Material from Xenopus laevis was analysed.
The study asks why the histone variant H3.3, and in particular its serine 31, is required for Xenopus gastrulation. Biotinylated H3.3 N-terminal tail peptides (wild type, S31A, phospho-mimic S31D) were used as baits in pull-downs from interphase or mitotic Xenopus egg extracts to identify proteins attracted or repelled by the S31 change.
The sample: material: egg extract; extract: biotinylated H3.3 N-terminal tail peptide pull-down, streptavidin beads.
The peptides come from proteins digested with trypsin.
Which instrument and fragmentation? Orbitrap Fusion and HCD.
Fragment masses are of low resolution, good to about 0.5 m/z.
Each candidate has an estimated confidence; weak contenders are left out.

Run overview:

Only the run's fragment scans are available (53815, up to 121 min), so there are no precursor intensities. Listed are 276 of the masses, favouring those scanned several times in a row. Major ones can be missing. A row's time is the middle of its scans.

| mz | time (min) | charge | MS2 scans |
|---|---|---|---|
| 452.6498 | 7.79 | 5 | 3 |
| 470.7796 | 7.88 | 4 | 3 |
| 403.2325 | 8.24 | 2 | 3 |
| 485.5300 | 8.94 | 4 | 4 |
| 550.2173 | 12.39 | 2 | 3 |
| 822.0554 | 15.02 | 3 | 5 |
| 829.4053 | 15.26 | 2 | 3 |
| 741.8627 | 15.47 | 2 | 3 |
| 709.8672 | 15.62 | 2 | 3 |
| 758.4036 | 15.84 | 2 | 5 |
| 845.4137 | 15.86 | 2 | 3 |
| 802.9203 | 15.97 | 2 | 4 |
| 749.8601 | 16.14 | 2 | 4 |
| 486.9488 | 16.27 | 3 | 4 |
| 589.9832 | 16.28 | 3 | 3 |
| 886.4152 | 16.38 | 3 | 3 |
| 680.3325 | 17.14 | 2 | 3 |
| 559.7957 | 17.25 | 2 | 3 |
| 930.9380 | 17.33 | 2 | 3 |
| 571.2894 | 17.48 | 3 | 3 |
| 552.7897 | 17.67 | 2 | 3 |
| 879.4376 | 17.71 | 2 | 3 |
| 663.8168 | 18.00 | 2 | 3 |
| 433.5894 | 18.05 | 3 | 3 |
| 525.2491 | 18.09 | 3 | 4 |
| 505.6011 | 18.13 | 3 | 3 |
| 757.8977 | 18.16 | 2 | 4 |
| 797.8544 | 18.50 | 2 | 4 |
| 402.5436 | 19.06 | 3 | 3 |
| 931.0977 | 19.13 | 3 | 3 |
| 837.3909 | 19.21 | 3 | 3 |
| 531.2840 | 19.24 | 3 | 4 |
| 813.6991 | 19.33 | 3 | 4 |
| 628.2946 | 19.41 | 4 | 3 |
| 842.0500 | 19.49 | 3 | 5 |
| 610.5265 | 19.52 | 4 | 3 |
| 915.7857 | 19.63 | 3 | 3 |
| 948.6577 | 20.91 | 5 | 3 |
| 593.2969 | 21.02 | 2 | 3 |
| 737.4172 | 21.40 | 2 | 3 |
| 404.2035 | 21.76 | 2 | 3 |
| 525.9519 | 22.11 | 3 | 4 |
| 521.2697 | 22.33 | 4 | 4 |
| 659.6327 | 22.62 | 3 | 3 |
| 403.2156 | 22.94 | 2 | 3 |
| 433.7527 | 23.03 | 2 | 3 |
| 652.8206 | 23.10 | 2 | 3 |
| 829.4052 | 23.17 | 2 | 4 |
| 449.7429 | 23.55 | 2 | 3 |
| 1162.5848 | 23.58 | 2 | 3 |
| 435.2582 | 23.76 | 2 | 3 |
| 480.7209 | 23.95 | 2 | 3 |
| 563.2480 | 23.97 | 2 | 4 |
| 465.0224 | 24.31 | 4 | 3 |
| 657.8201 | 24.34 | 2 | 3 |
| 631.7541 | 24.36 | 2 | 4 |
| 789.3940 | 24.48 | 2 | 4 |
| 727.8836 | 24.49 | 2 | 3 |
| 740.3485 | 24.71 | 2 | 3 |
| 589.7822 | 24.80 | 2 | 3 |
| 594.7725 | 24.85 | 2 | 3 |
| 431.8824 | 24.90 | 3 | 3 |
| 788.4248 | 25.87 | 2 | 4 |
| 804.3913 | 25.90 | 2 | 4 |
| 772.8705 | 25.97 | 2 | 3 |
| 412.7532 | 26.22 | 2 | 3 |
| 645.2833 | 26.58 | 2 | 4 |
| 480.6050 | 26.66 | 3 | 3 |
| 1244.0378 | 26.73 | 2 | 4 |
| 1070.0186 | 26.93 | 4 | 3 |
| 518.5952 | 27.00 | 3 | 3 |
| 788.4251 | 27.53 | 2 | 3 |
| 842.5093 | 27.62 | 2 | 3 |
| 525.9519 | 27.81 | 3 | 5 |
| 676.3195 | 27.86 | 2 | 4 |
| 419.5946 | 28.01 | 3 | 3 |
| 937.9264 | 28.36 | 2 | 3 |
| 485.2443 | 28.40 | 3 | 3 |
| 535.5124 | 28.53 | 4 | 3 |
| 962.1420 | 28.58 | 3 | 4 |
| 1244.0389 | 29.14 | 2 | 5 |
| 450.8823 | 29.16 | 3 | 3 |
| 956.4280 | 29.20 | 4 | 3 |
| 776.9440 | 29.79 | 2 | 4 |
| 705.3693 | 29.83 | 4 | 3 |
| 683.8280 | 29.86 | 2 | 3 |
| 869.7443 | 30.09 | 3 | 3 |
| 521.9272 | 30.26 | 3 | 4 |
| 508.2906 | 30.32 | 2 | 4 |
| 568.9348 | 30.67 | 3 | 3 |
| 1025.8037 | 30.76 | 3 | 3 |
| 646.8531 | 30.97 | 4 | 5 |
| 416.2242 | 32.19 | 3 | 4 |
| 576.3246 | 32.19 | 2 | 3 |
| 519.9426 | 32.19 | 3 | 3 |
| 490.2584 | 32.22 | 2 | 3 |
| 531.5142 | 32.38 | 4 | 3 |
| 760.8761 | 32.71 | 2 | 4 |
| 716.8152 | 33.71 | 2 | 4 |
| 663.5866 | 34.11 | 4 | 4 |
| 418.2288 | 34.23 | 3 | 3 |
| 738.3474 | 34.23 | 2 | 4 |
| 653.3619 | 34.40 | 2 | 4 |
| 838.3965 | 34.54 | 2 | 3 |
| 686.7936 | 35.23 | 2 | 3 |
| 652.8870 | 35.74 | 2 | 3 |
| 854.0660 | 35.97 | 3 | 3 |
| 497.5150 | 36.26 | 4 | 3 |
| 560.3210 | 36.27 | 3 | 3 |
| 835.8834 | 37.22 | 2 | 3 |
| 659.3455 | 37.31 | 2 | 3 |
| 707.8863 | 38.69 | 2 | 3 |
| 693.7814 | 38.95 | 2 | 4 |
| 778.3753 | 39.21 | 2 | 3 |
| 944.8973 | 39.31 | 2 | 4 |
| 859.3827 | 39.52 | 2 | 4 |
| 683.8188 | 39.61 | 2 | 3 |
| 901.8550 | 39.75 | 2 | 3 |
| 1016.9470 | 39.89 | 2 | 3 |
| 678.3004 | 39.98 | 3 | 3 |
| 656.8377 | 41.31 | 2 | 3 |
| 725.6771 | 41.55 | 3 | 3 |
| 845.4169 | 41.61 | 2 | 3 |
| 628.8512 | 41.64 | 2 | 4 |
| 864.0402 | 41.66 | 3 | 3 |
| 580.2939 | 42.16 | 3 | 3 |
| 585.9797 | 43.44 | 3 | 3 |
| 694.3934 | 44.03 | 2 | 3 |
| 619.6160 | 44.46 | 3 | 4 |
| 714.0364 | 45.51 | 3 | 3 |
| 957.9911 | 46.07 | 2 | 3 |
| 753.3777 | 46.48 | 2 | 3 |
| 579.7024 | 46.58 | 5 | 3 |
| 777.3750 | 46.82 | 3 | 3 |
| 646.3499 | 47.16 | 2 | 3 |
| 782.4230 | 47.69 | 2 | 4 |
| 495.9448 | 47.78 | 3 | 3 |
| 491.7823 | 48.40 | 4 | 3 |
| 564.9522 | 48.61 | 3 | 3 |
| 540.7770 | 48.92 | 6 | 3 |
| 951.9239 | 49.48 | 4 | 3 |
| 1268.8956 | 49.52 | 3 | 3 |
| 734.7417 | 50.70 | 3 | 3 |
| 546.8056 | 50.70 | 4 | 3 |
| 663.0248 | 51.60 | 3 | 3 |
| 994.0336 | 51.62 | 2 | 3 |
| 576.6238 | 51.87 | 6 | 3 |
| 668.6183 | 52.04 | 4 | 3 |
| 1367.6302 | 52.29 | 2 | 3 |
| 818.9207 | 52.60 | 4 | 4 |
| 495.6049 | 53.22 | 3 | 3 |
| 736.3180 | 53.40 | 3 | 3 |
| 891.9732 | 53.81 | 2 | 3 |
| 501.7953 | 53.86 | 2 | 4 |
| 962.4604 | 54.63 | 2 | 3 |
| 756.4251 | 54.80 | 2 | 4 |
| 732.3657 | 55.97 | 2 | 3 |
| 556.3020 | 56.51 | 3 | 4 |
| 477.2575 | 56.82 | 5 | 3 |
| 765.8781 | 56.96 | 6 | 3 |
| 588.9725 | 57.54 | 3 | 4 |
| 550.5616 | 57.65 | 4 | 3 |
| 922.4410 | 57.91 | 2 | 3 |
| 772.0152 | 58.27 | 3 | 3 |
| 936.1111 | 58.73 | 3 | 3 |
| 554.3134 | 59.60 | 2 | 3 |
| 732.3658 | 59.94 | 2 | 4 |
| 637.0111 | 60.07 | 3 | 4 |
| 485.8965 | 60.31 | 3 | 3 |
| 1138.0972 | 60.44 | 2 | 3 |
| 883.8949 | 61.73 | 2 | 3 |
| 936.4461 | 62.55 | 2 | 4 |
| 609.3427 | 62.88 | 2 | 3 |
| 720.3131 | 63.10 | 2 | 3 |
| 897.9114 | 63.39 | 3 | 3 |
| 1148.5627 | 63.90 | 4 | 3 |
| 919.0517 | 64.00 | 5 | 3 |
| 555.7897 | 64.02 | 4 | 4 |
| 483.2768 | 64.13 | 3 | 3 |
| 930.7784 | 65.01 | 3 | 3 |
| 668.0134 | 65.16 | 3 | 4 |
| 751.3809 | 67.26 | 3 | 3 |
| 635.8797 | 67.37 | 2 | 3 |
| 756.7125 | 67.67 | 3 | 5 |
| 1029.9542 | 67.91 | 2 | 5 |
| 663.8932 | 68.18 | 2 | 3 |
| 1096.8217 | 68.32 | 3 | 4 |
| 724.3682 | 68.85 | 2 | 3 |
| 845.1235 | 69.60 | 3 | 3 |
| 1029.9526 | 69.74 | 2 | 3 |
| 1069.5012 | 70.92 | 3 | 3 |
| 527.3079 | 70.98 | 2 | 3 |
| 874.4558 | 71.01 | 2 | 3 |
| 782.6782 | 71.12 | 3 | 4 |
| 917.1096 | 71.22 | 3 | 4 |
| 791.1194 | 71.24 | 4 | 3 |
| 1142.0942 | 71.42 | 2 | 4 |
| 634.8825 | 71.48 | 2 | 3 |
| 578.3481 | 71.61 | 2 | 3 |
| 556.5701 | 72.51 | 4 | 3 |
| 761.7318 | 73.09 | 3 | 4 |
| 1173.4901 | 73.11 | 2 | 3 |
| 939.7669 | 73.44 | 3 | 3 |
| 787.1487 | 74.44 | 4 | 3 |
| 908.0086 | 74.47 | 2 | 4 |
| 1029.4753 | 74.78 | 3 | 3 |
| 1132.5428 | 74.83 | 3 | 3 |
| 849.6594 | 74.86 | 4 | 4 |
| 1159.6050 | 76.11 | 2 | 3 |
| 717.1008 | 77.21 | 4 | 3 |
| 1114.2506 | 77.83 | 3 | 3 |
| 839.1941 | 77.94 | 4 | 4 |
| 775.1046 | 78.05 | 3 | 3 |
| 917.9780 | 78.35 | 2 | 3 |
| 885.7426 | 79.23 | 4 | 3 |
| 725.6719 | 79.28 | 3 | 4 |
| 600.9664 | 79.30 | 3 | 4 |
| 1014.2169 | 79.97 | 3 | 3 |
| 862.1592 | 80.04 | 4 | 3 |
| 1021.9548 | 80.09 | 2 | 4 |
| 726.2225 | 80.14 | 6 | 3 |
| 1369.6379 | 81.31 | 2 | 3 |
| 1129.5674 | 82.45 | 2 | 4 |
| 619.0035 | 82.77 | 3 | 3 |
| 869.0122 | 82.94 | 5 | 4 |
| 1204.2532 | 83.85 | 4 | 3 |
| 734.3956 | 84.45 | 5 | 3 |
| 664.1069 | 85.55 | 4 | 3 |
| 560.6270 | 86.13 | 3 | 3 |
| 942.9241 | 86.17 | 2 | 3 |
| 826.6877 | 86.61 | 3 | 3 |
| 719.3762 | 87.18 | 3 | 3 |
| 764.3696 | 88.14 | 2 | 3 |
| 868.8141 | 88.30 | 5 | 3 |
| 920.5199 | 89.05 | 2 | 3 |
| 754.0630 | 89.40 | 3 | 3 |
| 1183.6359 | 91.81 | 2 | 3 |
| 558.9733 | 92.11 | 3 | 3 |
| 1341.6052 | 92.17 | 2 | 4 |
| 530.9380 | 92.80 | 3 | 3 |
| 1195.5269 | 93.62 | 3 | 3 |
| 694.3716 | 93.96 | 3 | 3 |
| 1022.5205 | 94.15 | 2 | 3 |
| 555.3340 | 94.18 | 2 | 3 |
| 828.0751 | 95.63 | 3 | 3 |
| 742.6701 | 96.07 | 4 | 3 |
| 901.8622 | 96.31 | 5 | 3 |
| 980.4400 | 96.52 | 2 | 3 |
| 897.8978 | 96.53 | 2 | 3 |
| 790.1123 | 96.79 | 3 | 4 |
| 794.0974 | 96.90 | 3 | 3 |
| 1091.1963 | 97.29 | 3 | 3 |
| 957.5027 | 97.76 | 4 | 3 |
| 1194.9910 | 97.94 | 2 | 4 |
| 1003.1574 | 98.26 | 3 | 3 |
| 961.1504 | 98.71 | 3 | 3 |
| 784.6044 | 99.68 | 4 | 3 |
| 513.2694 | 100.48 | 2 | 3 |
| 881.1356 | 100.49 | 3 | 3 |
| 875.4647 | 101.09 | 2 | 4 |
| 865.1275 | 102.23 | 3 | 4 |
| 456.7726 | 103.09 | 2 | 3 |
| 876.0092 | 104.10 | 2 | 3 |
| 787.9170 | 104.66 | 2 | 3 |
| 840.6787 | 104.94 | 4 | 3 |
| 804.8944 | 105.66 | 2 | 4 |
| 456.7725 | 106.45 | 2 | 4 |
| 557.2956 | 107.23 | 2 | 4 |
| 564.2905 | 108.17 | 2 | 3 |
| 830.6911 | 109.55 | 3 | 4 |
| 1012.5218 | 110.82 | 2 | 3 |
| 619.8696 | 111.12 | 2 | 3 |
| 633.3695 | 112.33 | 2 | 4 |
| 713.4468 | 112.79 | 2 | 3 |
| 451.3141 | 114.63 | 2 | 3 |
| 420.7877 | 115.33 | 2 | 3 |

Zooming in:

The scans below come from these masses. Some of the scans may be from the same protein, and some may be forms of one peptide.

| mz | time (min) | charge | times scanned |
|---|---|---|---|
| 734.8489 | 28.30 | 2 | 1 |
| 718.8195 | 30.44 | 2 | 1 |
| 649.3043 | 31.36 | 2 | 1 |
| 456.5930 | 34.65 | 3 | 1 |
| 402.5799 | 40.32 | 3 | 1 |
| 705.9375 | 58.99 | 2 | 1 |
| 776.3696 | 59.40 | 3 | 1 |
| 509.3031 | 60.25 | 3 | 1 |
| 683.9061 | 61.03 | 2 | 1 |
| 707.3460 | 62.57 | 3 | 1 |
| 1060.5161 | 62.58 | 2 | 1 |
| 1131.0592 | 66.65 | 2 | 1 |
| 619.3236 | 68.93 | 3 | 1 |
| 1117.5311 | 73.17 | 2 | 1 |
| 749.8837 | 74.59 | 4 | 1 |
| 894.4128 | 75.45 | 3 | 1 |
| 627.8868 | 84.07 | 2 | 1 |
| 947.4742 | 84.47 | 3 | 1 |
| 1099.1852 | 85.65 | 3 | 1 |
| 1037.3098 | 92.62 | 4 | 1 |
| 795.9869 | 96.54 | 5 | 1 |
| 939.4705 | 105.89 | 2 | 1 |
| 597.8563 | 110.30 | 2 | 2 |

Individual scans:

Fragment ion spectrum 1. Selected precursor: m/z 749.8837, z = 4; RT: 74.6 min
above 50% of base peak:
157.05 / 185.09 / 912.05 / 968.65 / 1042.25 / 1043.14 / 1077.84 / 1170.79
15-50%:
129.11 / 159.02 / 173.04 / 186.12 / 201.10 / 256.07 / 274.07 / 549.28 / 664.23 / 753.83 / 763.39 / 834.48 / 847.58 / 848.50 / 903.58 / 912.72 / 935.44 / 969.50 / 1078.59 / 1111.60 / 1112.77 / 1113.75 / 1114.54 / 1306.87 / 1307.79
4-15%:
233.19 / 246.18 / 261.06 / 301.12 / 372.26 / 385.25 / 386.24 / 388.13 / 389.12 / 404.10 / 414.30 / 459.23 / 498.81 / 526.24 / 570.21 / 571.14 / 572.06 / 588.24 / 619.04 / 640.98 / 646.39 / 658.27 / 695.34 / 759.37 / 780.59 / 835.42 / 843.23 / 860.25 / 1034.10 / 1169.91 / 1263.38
Fragment assignments: 549.28 -> y4, 664.23 -> y5, 763.39 -> y6, 834.48 -> y7, 935.44 -> y8, 753.83 -> y13++, 847.58 -> y15++, 912.05 -> y16++, 968.65 -> y17++, 1042.25 -> y18++, 1077.84 -> y19++, 1169.91 -> y21++, 780.59 -> y21+++, 1263.38 -> y22++, 1306.87 -> y23++, 185.09 -> b2, 256.07 -> b3, 385.25 -> b4, 658.27 -> b6, 843.23 -> b8, 157.05 -> a2 or y1-H2O, 646.39 -> y5-H2O or y17+++, 159.02 -> imm W, 835.42 -> y7 isotope
Best hit: ALAESWNAAFLESTAKENQTAVDVFKR
Confidence in the match: confident
Protein: a variant or close relative of GTP-binding protein Rheb (rheb.L, Q7ZYE5)

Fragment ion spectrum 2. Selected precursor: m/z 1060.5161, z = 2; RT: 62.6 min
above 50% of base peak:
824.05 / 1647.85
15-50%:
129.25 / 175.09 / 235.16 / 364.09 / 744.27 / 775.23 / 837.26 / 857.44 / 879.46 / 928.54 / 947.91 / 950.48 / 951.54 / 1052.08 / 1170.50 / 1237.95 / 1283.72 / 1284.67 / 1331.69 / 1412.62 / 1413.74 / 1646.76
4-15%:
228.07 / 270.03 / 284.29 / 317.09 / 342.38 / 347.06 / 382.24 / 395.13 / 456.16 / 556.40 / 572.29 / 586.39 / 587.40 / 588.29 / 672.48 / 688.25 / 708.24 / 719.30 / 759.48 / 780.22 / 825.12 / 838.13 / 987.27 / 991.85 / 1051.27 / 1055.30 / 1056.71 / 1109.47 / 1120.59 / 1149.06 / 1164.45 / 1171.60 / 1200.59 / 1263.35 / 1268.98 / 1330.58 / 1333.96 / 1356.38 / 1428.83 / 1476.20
Fragment assignments: 175.09 -> y1, 395.13 -> y3, 744.27 -> y6, 857.44 -> y7, 928.54 -> y8, 1170.50 -> y10, 1283.72 -> y11, 1412.62 -> y12, 1646.76 -> y14, 824.05 -> y14++, 708.24 -> b7, 837.26 -> b8, 950.48 -> b9, 228.07 -> b3-H2O, 456.16 -> b5-H2O, 317.09 -> a4, 838.13 -> b8 isotope, 1171.60 -> y10 isotope, 1284.67 -> y11 isotope, 1413.74 -> y12 isotope
Best hit: SGTVEPHELNQAIFAMGYR
Confidence in the match: confident
Protein: EF-hand domain-containing protein (XELAEV_18047136mg, A0A974BUG2)

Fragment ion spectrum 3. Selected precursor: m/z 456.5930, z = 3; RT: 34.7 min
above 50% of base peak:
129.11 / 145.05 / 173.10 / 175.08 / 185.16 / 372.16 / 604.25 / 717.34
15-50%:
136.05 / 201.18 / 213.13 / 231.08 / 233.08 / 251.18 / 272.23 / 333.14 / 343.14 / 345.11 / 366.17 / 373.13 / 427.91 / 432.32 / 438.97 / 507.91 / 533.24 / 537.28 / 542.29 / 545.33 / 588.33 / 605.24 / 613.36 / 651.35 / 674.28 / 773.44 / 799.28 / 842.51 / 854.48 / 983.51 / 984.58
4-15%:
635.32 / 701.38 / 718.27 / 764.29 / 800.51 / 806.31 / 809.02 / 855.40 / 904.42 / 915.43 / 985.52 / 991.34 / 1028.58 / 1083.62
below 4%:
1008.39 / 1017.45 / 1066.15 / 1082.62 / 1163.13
Fragment assignments: 175.08 -> y1, 333.14 -> y3, 432.32 -> y4, 533.24 -> y5, 604.25 -> y6, 717.34 -> y7, 854.48 -> y8, 427.91 -> y8++, 983.51 -> y9, 1082.62 -> y10, 542.29 -> y10++, 173.10 -> b2, 651.35 -> b6, 764.29 -> b7, 1017.45 -> b10-H2O, 588.33 -> b12-H2O++, 145.05 -> a2, 605.24 -> y6 isotope, 718.27 -> y7 isotope, 855.40 -> y8 isotope, 984.58 -> y9 isotope
Best hit: TALVEHLATVTGR
Confidence in the match: confident
Protein: Midasin (XELAEV_18027277mg, A0A974HJW6)

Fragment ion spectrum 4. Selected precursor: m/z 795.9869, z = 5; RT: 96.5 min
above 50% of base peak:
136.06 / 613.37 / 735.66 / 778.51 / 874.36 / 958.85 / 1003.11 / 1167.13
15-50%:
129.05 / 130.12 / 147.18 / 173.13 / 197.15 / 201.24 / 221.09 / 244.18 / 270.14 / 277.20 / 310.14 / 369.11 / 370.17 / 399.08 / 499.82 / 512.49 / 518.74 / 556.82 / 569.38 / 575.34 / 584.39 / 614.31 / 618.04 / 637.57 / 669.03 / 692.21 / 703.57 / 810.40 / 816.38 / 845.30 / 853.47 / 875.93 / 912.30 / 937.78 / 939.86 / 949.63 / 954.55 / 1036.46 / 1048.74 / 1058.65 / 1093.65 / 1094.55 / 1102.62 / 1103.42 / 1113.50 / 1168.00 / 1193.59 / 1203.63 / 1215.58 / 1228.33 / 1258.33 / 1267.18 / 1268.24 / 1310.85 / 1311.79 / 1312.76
Fragment assignments: 147.18 -> y1, 310.14 -> y2, 618.04 -> y9++, 1003.11 -> y16++, 1102.62 -> y18++, 735.66 -> y18+++, 1167.13 -> y19++, 778.51 -> y19+++, 816.38 -> y20+++, 1267.18 -> y21++, 845.30 -> y21+++, 1310.85 -> y22++, 874.36 -> y22+++, 1036.46 -> y26+++, 221.09 -> b2, 499.82 -> b9++, 556.82 -> b10++, 958.85 -> b26+++, 129.05 -> y1-H2O, 1093.65 -> y18-H2O++, 1258.33 -> y21-H2O++, 1094.55 -> b10-H2O, 853.47 -> y13++ or b8-NH3, 136.06 -> imm Y
Best hit: YGAQLSHIQNMISSLEAQLADLRSDMERQNHEYK
Confidence in the match: fairly confident
Protein: Keratin, type I cytoskeletal 19 (krt19.L, A0A8J0TRW3) (or a close relative)

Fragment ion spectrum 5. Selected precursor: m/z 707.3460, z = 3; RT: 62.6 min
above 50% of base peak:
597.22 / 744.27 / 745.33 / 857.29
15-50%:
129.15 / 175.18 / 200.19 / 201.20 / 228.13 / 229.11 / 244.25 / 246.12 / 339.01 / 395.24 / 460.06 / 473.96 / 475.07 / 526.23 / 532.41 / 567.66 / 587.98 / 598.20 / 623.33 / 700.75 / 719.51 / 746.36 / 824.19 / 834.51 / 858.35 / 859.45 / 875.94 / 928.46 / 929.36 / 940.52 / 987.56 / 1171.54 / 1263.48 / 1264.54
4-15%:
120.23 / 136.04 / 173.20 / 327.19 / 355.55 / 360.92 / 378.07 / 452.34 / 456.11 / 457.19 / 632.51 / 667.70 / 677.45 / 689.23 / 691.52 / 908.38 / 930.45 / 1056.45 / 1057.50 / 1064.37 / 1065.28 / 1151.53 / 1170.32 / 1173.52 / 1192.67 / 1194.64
The same neutral mass as scan 2, in a different charge state and at about the same time. The peaks in common include scan 2's y1, y3, y6, y7, y8, y10 and y14++.
Fragment assignments: 175.18 -> y1, 395.24 -> y3, 526.23 -> y4, 597.22 -> y5, 744.27 -> y6, 857.29 -> y7, 928.46 -> y8, 1056.45 -> y9, 1170.32 -> y10, 824.19 -> y14++, 246.12 -> b3, 1064.37 -> b10, 1192.67 -> b11, 1263.48 -> b12, 632.51 -> b12++, 689.23 -> b13++, 378.07 -> y3-NH3, 228.13 -> b3-H2O, 327.19 -> b4-H2O, 456.11 -> b5-H2O, 587.98 -> b11-H2O++, 623.33 -> b12-H2O++, 120.23 -> imm F, 136.04 -> imm Y, 598.20 -> y5 isotope, 858.35 -> y7 isotope, 929.36 -> y8 isotope
Best hit: SGTVEPHELNQAIFAMGYR
Confidence in the match: confident
Protein: EF-hand domain-containing protein (XELAEV_18047136mg, A0A974BUG2)

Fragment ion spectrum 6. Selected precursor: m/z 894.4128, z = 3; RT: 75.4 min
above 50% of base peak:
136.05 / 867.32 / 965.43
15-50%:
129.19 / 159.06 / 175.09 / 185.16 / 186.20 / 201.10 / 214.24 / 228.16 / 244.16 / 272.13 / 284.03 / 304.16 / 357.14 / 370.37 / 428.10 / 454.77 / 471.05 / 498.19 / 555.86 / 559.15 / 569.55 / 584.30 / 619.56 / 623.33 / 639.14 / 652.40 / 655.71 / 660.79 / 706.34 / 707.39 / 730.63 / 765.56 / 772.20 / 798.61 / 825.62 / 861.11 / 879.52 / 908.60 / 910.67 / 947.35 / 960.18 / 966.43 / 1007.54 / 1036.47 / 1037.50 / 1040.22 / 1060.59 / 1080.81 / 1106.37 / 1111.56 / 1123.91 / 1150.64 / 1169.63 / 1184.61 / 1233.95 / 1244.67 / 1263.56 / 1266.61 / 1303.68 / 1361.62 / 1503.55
Fragment assignments: 175.09 -> y1, 706.34 -> y6, 454.77 -> y8++, 965.43 -> y9, 1036.47 -> y10, 1150.64 -> y11, 1263.56 -> y12, 159.06 -> b2, 1184.61 -> b11, 357.14 -> y3-NH3, 623.33 -> y12-H2O++, 1303.68 -> y24-H2O++, 304.16 -> b3-H2O, 136.05 -> imm Y, 966.43 -> y9 isotope
Best hit: GTYFQGNSITDYALNAGTTSMNAQR
Confidence in the match: fairly confident
Protein: Midasin (XELAEV_18027277mg, A0A974HJW6)

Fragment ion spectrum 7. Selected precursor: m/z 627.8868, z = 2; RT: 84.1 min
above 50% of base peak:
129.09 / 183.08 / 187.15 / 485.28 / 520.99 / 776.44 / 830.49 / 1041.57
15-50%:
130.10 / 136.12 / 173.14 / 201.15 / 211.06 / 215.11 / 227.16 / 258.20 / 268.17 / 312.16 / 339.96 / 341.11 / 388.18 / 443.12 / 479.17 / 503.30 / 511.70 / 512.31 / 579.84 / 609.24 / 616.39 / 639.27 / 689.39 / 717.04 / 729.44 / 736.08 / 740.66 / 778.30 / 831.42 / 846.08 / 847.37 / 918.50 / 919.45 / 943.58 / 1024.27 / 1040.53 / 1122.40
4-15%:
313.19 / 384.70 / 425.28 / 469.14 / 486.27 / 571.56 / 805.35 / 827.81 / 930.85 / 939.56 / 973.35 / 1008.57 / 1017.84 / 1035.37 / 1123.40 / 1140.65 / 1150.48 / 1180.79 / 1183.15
Fragment assignments: 388.18 -> y3, 503.30 -> y4, 616.39 -> y5, 729.44 -> y6, 830.49 -> y7, 943.58 -> y8, 1040.53 -> y9, 520.99 -> y9++, 215.11 -> b2, 312.16 -> b3, 425.28 -> b4, 639.27 -> b6, 129.09 -> y1-H2O, 258.20 -> y2-NH3, 187.15 -> a2, 831.42 -> y7 isotope
Best hit: TLPLTLLDLQK
Confidence in the match: confident
Protein: Midasin (XELAEV_18027277mg, A0A974HJW6)

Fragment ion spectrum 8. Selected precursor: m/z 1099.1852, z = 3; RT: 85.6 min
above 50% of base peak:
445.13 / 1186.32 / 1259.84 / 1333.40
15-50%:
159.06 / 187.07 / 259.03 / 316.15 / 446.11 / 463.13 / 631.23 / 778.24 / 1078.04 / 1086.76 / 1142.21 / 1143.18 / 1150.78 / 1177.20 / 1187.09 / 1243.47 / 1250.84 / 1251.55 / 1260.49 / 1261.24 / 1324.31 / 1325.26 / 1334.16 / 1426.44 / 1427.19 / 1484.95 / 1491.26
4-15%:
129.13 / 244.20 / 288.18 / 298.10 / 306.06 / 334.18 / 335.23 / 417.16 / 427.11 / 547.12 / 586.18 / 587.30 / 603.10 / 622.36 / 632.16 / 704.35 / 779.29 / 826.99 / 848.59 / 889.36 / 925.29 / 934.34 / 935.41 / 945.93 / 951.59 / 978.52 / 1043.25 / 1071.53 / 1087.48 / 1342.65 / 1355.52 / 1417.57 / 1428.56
Fragment assignments: 335.23 -> y3, 704.35 -> y6, 934.34 -> y8, 1071.53 -> y9, 1243.47 -> y11, 622.36 -> y11++, 1342.65 -> y12, 978.52 -> y17++, 1043.25 -> y18++, 1086.76 -> y19++, 1150.78 -> y20++, 1186.32 -> y21++, 1259.84 -> y22++, 1333.40 -> y23++, 889.36 -> y23+++, 1426.44 -> y24++, 187.07 -> b2, 316.15 -> b3, 445.13 -> b4, 631.23 -> b5, 778.24 -> b6, 925.29 -> b7, 129.13 -> y1-H2O, 1177.20 -> y21-H2O++, 1250.84 -> y22-H2O++, 1324.31 -> y23-H2O++, 298.10 -> b3-H2O, 427.11 -> b4-H2O, 288.18 -> a3, 417.16 -> a4 or y7++, 463.13 -> y4 or b7++, 159.06 -> imm W, 446.11 -> b4 isotope, 632.16 -> b5 isotope, 779.29 -> b6 isotope, 935.41 -> y8 isotope
Best hit: DAEEWFFAQSEELNKEVATHTEQIQTSK
Confidence in the match: confident
Protein: Keratin, type I cytoskeletal 19 (krt19.L, A0A8J0TRW3) (or a close relative)

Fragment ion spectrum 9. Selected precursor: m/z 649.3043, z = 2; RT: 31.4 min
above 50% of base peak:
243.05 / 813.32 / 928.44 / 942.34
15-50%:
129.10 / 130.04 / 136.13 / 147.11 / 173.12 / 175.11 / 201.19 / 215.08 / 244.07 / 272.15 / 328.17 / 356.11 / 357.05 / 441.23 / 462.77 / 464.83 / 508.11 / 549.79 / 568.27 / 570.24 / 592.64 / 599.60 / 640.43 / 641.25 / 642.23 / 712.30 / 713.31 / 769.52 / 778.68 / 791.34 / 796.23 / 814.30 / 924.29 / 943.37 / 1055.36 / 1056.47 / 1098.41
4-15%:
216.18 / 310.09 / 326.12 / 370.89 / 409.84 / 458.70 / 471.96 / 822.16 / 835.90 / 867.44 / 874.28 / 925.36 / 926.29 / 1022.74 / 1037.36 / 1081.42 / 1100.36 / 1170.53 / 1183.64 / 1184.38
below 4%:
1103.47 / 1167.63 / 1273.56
Fragment assignments: 175.11 -> y1, 441.23 -> y3, 570.24 -> y4, 641.25 -> y5, 712.30 -> y6, 813.32 -> y7, 942.34 -> y8, 471.96 -> y8++, 1055.36 -> y9, 1184.38 -> y10, 592.64 -> y10++, 243.05 -> b2, 356.11 -> b3, 462.77 -> y8-H2O++, 1167.63 -> y10-NH3, 568.27 -> b5-H2O, 215.08 -> a2, 328.17 -> a3, 640.43 -> precursor-H2O++, 642.23 -> y5 isotope, 713.31 -> y6 isotope, 814.30 -> y7 isotope, 943.37 -> y8 isotope
Best hit: (ac)-AELETAAEHER
Confidence in the match: confident
Protein: Exocyst complex component (exoc6b.S, A0A8J0U7I9)

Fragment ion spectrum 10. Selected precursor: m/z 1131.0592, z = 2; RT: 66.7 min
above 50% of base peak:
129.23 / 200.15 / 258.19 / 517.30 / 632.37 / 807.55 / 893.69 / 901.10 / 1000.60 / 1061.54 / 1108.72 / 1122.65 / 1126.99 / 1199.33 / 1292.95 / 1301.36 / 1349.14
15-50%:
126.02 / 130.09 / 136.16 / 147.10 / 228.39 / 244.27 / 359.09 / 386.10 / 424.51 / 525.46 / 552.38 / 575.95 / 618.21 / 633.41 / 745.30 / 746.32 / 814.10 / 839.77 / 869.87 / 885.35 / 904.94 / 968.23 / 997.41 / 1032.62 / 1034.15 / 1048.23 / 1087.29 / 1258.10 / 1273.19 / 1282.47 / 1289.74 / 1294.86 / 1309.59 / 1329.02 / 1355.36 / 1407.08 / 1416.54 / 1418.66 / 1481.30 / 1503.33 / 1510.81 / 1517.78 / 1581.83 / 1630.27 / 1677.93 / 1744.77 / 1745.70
Fragment assignments: 147.10 -> y1, 517.30 -> y4, 632.37 -> y5, 745.30 -> y6, 1108.72 -> y9, 893.69 -> y14++, 228.39 -> b2, 1282.47 -> b10, 1744.77 -> b14, 200.15 -> a2, 136.16 -> imm Y, 633.41 -> y5 isotope, 1745.70 -> b14 isotope
Best hit: NITFTQERYESFIDLQEK
Confidence in the match: fairly confident
Protein: Phenylalanine--tRNA ligase beta subunit (farsb.L, Q7T0M8)

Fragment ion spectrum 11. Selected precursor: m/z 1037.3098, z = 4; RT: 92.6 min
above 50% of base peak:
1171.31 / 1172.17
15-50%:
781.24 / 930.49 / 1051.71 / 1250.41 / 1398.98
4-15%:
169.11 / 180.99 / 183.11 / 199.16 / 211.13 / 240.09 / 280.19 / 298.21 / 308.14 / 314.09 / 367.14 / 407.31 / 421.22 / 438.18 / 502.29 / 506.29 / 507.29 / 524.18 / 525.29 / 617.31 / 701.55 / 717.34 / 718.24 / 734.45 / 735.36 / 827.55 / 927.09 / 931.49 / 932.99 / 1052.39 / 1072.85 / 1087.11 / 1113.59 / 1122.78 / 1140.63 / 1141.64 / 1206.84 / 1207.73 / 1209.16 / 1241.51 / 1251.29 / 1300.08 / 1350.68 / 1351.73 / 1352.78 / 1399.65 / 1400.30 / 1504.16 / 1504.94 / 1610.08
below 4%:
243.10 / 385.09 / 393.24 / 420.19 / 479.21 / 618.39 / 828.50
Fragment assignments: 502.29 -> y4, 1051.71 -> y19++, 1087.11 -> y20++, 1171.31 -> y22++, 781.24 -> y22+++, 1206.84 -> y23++, 1250.41 -> y24++, 1398.98 -> y27++, 932.99 -> y27+++, 243.10 -> b2, 314.09 -> b3, 524.18 -> b5, 734.45 -> b7, 930.49 -> b9, 1140.63 -> b11, 1350.68 -> b13, 393.24 -> b4-H2O, 506.29 -> b5-H2O, 507.29 -> b5-NH3, 717.34 -> b7-NH3, 735.36 -> b7 isotope, 931.49 -> b9 isotope, 1141.64 -> b11 isotope, 1351.73 -> b13 isotope
Best hit: QNAPIPLPVPLPLPTVSAPAAPTSELSTTTAPKEEKPEEK
Confidence in the match: fairly confident
Protein: UV excision repair protein RAD23 (rad23b.S, Q7ZT10)

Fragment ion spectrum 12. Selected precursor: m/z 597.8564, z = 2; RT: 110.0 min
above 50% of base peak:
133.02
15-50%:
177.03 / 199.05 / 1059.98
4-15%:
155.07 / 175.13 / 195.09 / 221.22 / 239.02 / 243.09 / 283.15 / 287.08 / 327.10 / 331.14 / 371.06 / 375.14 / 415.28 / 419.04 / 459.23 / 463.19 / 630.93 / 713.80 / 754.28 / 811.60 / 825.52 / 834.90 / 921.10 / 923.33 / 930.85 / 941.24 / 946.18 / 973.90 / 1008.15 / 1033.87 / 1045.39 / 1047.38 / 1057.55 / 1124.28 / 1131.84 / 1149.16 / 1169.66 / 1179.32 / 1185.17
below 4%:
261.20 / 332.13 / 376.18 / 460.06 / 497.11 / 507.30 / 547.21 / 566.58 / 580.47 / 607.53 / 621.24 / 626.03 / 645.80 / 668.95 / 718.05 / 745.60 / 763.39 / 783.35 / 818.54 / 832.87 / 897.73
Fragment assignments: none made
Best hit: unassigned

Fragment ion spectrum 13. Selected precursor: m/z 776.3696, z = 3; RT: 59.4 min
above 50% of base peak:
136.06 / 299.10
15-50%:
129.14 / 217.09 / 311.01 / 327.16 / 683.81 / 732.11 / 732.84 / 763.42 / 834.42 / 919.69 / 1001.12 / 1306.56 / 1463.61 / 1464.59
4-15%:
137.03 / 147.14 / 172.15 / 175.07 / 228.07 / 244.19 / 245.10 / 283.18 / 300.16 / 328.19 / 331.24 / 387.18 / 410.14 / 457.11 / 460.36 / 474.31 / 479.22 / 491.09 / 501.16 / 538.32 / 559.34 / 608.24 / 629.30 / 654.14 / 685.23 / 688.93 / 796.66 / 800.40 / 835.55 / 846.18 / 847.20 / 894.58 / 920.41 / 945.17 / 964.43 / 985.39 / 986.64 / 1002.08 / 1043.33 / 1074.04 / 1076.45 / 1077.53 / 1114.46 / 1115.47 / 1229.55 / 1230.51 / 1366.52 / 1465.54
Fragment assignments: 175.07 -> y1, 501.16 -> y3, 629.30 -> y4, 985.39 -> y7, 1114.46 -> y8, 1229.55 -> y9, 1366.52 -> y10, 683.81 -> y10++, 1463.61 -> y11, 732.11 -> y11++, 796.66 -> y12++, 846.18 -> y13++, 919.69 -> y14++, 1001.12 -> y15++, 327.16 -> b2, 299.10 -> a2, 136.06 -> imm Y, 1230.51 -> y9 isotope, 1464.59 -> y11 isotope
Best hit: YYYFVKPHDEWGLQYYR
Confidence in the match: confident
Protein: Uncharacterized protein (XELAEV_18044446mg, A0A974H3D2)

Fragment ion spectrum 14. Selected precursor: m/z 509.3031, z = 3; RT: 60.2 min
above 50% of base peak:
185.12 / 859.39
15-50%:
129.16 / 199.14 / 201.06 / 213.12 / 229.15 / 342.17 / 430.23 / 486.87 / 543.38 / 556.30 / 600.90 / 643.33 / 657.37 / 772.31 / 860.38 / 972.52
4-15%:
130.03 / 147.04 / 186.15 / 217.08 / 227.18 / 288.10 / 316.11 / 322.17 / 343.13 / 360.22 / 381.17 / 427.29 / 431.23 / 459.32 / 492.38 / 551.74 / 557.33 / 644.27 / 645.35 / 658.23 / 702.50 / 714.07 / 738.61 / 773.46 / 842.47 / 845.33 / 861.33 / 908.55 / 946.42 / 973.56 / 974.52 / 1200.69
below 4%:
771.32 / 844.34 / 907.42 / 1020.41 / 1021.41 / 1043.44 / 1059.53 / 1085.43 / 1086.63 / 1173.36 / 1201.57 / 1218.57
Fragment assignments: 360.22 -> y3, 459.32 -> y4, 556.30 -> y5, 643.33 -> y6, 322.17 -> y6++, 772.31 -> y7, 859.39 -> y8, 430.23 -> y8++, 972.52 -> y9, 486.87 -> y9++, 1085.43 -> y10, 543.38 -> y10++, 1200.69 -> y11, 600.90 -> y11++, 657.37 -> y12++, 714.07 -> y13++, 213.12 -> b2, 342.17 -> y3-H2O, 842.47 -> y8-NH3, 185.12 -> a2, 557.33 -> y5 isotope, 644.27 -> y6 isotope, 773.46 -> y7 isotope, 860.38 -> y8 isotope, 973.56 -> y9 isotope, 1086.63 -> y10 isotope, 1201.57 -> y11 isotope
Best hit: VILDLISESPVKGR
Confidence in the match: confident
Protein: Heterogeneous nuclear ribonucleoprotein K (hnrnpk.S, Q7ZXK8)

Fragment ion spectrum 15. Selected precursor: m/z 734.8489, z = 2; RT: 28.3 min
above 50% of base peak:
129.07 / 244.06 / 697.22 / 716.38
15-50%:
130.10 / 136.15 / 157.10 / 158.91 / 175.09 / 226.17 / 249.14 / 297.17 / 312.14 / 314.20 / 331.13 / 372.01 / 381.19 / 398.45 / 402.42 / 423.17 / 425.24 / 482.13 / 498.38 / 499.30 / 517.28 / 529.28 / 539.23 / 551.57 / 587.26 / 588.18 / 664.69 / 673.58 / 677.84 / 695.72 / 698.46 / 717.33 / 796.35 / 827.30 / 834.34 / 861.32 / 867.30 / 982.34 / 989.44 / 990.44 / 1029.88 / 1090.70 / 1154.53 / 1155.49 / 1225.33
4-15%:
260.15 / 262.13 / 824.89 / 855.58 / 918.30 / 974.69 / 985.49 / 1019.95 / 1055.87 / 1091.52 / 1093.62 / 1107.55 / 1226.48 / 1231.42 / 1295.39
Fragment assignments: 381.19 -> y3, 482.13 -> y4, 539.23 -> y5, 697.22 -> y7, 796.35 -> y8, 867.30 -> y9, 982.34 -> y10, 1154.53 -> y12, 1225.33 -> y13, 157.10 -> b2, 244.06 -> b3, 372.01 -> b5, 129.07 -> a2, 1155.49 -> y12 isotope, 1226.48 -> y13 isotope
Best hit: GVSAGDDAVGTGTSFK
Confidence in the match: confident
Protein: Elongator complex protein 4 (elp4, Q5XG58)

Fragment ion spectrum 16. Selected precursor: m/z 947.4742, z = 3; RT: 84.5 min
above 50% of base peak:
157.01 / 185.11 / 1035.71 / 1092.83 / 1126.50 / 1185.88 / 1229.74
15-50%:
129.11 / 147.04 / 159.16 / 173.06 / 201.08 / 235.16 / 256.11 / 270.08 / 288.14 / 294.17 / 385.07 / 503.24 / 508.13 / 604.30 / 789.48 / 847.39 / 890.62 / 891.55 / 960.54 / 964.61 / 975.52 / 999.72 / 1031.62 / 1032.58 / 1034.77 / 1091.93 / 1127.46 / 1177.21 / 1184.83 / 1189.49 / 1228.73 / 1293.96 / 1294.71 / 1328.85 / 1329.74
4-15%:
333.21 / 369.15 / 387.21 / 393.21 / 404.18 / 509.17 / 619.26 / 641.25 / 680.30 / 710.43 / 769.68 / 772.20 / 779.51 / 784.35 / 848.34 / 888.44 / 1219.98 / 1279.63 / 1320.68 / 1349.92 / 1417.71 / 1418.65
Relative to scan 1, this peptide measures about 156.10 Da lighter. Shared peaks include scan 1's b2, b3 and b4. Moved by the same mass, divided by the ion's charge: scan 1's y4 to 393.21 (y3 here), y5 to 508.13 (y4 here), y8 to 779.51 (y7 here), y15++ to 769.68 (y14++ here), y17++ to 890.62 (y16++ here).
Fragment assignments: 147.04 -> y1, 294.17 -> y2, 393.21 -> y3, 508.13 -> y4, 779.51 -> y7, 769.68 -> y14++, 890.62 -> y16++, 999.72 -> y18++, 1034.77 -> y19++, 1091.93 -> y20++, 1228.73 -> y22++, 1328.85 -> y24++, 185.11 -> b2, 256.11 -> b3, 385.07 -> b4, 772.20 -> b7, 1031.62 -> b19++, 157.01 -> a2, 159.16 -> imm W, 509.17 -> y4 isotope
Best hit: ALAESWNAAFLESTAKENQTAVDVFK
Confidence in the match: confident
Protein: a variant or close relative of GTP-binding protein Rheb (rheb.L, Q7ZYE5)

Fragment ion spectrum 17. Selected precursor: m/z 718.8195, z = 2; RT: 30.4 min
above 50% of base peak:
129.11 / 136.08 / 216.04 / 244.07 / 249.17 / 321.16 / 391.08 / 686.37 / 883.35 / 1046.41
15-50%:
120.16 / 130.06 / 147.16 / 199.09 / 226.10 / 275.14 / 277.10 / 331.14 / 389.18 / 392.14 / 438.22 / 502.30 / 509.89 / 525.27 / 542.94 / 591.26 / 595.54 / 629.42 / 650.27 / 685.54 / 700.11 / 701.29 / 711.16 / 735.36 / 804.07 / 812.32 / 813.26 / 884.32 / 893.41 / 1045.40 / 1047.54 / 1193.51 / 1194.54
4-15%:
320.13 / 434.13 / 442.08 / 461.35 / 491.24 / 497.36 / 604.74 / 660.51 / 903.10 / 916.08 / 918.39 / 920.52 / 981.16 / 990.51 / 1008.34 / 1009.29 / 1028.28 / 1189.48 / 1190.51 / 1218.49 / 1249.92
Fragment assignments: 147.16 -> y1, 275.14 -> y3, 438.22 -> y4, 525.27 -> y5, 711.16 -> y7, 812.32 -> y8, 883.35 -> y9, 442.08 -> y9++, 1046.41 -> y10, 1193.51 -> y11, 244.07 -> b2, 391.08 -> b3, 129.11 -> y1-H2O, 1028.28 -> y10-H2O, 226.10 -> b2-H2O, 216.04 -> a2, 120.16 -> imm F, 136.08 -> imm Y, 392.14 -> b3 isotope, 813.26 -> y8 isotope, 884.32 -> y9 isotope, 1047.54 -> y10 isotope, 1194.54 -> y11 isotope
Best hit: NEFYATGESYAGK
Confidence in the match: confident
Protein: Probable serine carboxypeptidase CPVL (cpvl.L, A8WH57)

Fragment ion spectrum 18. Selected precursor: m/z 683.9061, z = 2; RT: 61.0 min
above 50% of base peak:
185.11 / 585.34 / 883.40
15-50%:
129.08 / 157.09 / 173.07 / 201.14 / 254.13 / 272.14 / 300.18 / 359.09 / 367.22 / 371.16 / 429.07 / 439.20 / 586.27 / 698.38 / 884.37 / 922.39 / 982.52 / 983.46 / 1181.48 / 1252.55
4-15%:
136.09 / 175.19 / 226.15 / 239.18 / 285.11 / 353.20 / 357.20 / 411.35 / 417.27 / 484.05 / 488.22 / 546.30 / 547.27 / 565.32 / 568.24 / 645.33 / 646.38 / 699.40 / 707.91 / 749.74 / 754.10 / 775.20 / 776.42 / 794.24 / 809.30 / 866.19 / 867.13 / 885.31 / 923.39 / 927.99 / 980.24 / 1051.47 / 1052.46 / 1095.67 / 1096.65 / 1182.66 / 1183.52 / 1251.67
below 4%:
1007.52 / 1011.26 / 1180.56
Fragment assignments: 488.22 -> y5, 585.34 -> y6, 698.38 -> y7, 883.40 -> y9, 982.52 -> y10, 1095.67 -> y11, 1182.66 -> y12, 185.11 -> b2, 272.14 -> b3, 1007.52 -> b11, 129.08 -> y1-H2O, 568.24 -> y6-NH3, 809.30 -> y8-NH3, 254.13 -> b3-H2O, 367.22 -> b4-H2O, 157.09 -> a2, 357.20 -> a4, 586.27 -> y6 isotope, 699.40 -> y7 isotope, 884.37 -> y9 isotope, 983.46 -> y10 isotope, 1183.52 -> y12 isotope
Best hit: ALSLVGQLPGANVK
Confidence in the match: confident
Protein: Probable serine carboxypeptidase CPVL (cpvl.L, A8WH57)

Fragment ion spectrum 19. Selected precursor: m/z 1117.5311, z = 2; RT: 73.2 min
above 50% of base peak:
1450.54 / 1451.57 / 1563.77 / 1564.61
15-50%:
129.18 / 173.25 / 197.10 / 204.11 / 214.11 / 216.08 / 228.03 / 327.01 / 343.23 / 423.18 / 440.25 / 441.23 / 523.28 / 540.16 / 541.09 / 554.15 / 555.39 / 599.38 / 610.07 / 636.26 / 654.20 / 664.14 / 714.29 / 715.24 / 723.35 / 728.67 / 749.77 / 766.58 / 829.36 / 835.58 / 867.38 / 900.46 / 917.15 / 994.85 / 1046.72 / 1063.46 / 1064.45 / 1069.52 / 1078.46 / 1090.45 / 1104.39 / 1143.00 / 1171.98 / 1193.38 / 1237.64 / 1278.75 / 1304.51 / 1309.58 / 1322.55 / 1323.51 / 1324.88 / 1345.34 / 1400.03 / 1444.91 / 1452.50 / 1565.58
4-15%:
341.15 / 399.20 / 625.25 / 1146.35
Fragment assignments: 423.18 -> y3, 714.29 -> y5, 829.36 -> y6, 900.46 -> y7, 1063.46 -> y8, 1322.55 -> y11, 1450.54 -> y13, 1563.77 -> y14, 214.11 -> b2, 343.23 -> b3, 129.18 -> y1-H2O, 197.10 -> b2-NH3, 440.25 -> b4-NH3, 540.16 -> b5-H2O, 654.20 -> b6-NH3, 1064.45 -> y8 isotope, 1323.51 -> y11 isotope, 1451.57 -> y13 isotope, 1564.61 -> y14 isotope
Best hit: VNENTILGASGDYADYQYLK
Confidence in the match: confident
Protein: Proteasome subunit beta type-4 (psmb4, P28024)

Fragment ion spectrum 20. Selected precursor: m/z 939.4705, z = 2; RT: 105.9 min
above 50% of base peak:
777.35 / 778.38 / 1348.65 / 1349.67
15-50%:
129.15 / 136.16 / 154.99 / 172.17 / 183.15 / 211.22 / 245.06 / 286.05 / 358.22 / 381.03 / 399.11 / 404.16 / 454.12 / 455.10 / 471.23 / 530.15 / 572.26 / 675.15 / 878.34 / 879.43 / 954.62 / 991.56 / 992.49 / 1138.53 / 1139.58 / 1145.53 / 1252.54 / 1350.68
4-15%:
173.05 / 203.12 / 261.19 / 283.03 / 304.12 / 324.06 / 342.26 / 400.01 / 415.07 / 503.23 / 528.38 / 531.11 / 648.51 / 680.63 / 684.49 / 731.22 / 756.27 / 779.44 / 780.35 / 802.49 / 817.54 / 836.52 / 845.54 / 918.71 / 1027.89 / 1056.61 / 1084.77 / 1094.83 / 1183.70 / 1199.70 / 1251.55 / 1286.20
Fragment assignments: 404.16 -> y4, 777.35 -> y7, 878.34 -> y8, 991.56 -> y9, 1138.53 -> y10, 1251.55 -> y11, 1348.65 -> y12, 675.15 -> y12++, 817.54 -> y15++, 245.06 -> b2, 399.11 -> b4, 530.15 -> b5, 324.06 -> b3-H2O, 381.03 -> b4-H2O, 136.16 -> imm Y, 400.01 -> b4 isotope, 531.11 -> b5 isotope, 879.43 -> y8 isotope, 992.49 -> y9 isotope, 1349.67 -> y12 isotope
Best hit: EDPGMPLFLTPYLEAGK
Confidence in the match: confident
Protein: Probable serine carboxypeptidase CPVL (cpvl.L, A8WH57)

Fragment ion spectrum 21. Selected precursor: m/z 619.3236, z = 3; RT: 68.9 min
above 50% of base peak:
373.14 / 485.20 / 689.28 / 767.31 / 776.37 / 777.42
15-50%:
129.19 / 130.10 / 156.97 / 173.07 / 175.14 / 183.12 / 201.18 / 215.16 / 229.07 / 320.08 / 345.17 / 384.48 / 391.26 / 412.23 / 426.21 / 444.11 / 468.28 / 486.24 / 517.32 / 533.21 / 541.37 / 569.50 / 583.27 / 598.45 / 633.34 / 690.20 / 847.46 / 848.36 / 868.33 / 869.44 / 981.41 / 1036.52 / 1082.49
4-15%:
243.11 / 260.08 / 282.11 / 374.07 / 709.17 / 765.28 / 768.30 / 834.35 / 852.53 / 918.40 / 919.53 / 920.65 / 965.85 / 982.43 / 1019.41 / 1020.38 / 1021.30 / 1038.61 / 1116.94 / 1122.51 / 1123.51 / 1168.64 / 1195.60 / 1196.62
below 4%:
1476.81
Fragment assignments: 175.14 -> y1, 533.21 -> y4, 767.31 -> y6, 868.33 -> y7, 981.41 -> y8, 1082.49 -> y9, 1195.60 -> y10, 598.45 -> y10++, 156.97 -> b2, 485.20 -> b10-H2O++, 768.30 -> y6 isotope, 982.43 -> y8 isotope, 1196.62 -> y10 isotope
Best hit: GVIDGSMLTITPHPNFR with an M+1 precursor
Confidence in the match: confident
Protein: Midasin (XELAEV_18027277mg, A0A974HJW6)

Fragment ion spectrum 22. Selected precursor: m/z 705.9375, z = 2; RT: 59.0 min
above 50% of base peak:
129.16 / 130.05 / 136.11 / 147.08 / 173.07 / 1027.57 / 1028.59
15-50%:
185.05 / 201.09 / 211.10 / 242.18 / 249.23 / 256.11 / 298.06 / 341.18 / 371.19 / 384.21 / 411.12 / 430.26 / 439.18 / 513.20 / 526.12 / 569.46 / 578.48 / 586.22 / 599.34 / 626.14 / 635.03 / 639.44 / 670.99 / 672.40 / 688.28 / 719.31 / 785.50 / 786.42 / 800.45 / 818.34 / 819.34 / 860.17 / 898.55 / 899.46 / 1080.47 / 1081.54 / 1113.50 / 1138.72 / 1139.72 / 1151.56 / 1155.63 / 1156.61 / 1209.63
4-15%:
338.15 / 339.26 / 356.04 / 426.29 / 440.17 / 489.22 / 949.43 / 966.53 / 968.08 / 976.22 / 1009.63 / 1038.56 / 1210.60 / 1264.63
Fragment assignments: 147.08 -> y1, 430.26 -> y4, 672.40 -> y6, 785.50 -> y7, 898.55 -> y8, 1027.57 -> y9, 1155.63 -> y10, 578.48 -> y10++, 635.03 -> y11++, 256.11 -> b3, 384.21 -> b4, 513.20 -> b5, 1038.56 -> b10, 1151.56 -> b11, 1264.63 -> b12, 242.18 -> y2-H2O, 1009.63 -> y9-H2O, 1028.59 -> y9 isotope
Best hit: AALQELLNKGLIK
Confidence in the match: confident
Protein: 40S ribosomal protein S25 (rps25.L, A0A8J0T8P6)

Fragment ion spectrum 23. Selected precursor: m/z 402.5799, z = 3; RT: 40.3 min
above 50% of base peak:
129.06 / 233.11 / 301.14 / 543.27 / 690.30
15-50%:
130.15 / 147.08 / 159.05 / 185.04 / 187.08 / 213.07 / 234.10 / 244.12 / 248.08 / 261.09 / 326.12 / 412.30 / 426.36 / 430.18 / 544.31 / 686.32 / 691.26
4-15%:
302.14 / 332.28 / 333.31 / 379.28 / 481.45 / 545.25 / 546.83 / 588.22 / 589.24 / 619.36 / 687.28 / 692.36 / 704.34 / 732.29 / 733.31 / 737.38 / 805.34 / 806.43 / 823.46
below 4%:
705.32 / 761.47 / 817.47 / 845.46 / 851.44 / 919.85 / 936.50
Fragment assignments: 147.08 -> y1, 248.08 -> y2, 589.24 -> y5, 686.32 -> y6, 823.46 -> y7, 412.30 -> y7++, 936.50 -> y8, 546.83 -> y10++, 261.09 -> b5++, 732.29 -> b7, 845.46 -> b8, 129.06 -> y1-H2O, 805.34 -> y7-H2O, 687.28 -> y6 isotope, 733.31 -> b7 isotope
Best hit: LGVLHPDIITK
Confidence in the match: confident
Protein: Phenylalanine--tRNA ligase beta subunit (farsb.L, Q7T0M8)

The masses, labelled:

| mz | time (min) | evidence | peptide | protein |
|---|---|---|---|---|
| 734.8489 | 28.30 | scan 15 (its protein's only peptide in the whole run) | GVSAGDDAVGTGTSFK | elp4 (rests on one peptide) |
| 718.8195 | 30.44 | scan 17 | NEFYATGESYAGK | cpvl.L |
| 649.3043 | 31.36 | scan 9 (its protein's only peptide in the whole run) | (ac)-AELETAAEHER | exoc6b.S (rests on one peptide) |
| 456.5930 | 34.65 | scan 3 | TALVEHLATVTGR | Midasin (A0A974HJW6) |
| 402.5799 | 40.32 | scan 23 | LGVLHPDIITK | farsb.L |
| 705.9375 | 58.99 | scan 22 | AALQELLNKGLIK | rps25.L |
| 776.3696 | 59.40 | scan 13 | YYYFVKPHDEWGLQYYR | Uncharacterized protein (A0A974H3D2) |
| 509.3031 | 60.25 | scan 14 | VILDLISESPVKGR | hnrnpk.S |
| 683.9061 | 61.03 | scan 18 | ALSLVGQLPGANVK | cpvl.L |
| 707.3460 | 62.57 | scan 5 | SGTVEPHELNQAIFAMGYR | EF-hand domain-containing protein (A0A974BUG2) |
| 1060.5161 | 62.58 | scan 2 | SGTVEPHELNQAIFAMGYR | EF-hand domain-containing protein (A0A974BUG2) |
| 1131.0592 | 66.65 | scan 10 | NITFTQERYESFIDLQEK | farsb.L |
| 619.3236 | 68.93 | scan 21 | GVIDGSMLTITPHPNFR with an M+1 precursor | Midasin (A0A974HJW6) |
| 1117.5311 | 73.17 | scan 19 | VNENTILGASGDYADYQYLK | psmb4 |
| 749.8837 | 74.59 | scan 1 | ALAESWNAAFLESTAKENQTAVDVFKR | a variant or close relative of rheb.L |
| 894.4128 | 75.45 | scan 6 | GTYFQGNSITDYALNAGTTSMNAQR | Midasin (A0A974HJW6) |
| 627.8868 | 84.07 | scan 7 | TLPLTLLDLQK | Midasin (A0A974HJW6) |
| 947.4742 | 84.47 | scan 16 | ALAESWNAAFLESTAKENQTAVDVFK | a variant or close relative of rheb.L |
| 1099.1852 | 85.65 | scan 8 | DAEEWFFAQSEELNKEVATHTEQIQTSK | krt19.L (or a close relative) |
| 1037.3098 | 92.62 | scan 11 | QNAPIPLPVPLPLPTVSAPAAPTSELSTTTAPKEEKPEEK | rad23b.S |
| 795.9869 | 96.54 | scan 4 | YGAQLSHIQNMISSLEAQLADLRSDMERQNHEYK | krt19.L (or a close relative) |
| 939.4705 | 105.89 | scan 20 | EDPGMPLFLTPYLEAGK | cpvl.L |
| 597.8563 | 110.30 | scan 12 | unlabelled | - |

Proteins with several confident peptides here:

- Scans 1 and 16: 2 peptides of GTP-binding protein Rheb (rheb.L, Q7ZYE5) or of its close relatives.
- Scans 3, 6, 7 and 21: 4 peptides of Midasin (XELAEV_18027277mg, A0A974HJW6). These scans cover residues 378-390, 1760-1784, 2320-2336 and 2522-2532 of its 5606 residues.
- Scans 4 and 8: 2 peptides of Keratin, type I cytoskeletal 19 (krt19.L, A0A8J0TRW3). These scans cover residues 290-317 and 355-388 of its 426 residues.
- Scans 10 and 23: 2 peptides of Phenylalanine--tRNA ligase beta subunit (farsb.L, Q7T0M8). These scans cover residues 129-146 and 560-570 of its 588 residues.
- Scans 17, 18 and 20: 3 peptides of Probable serine carboxypeptidase CPVL (cpvl.L, A8WH57). These scans cover residues 44-60, 66-79 and 203-215 of its 481 residues.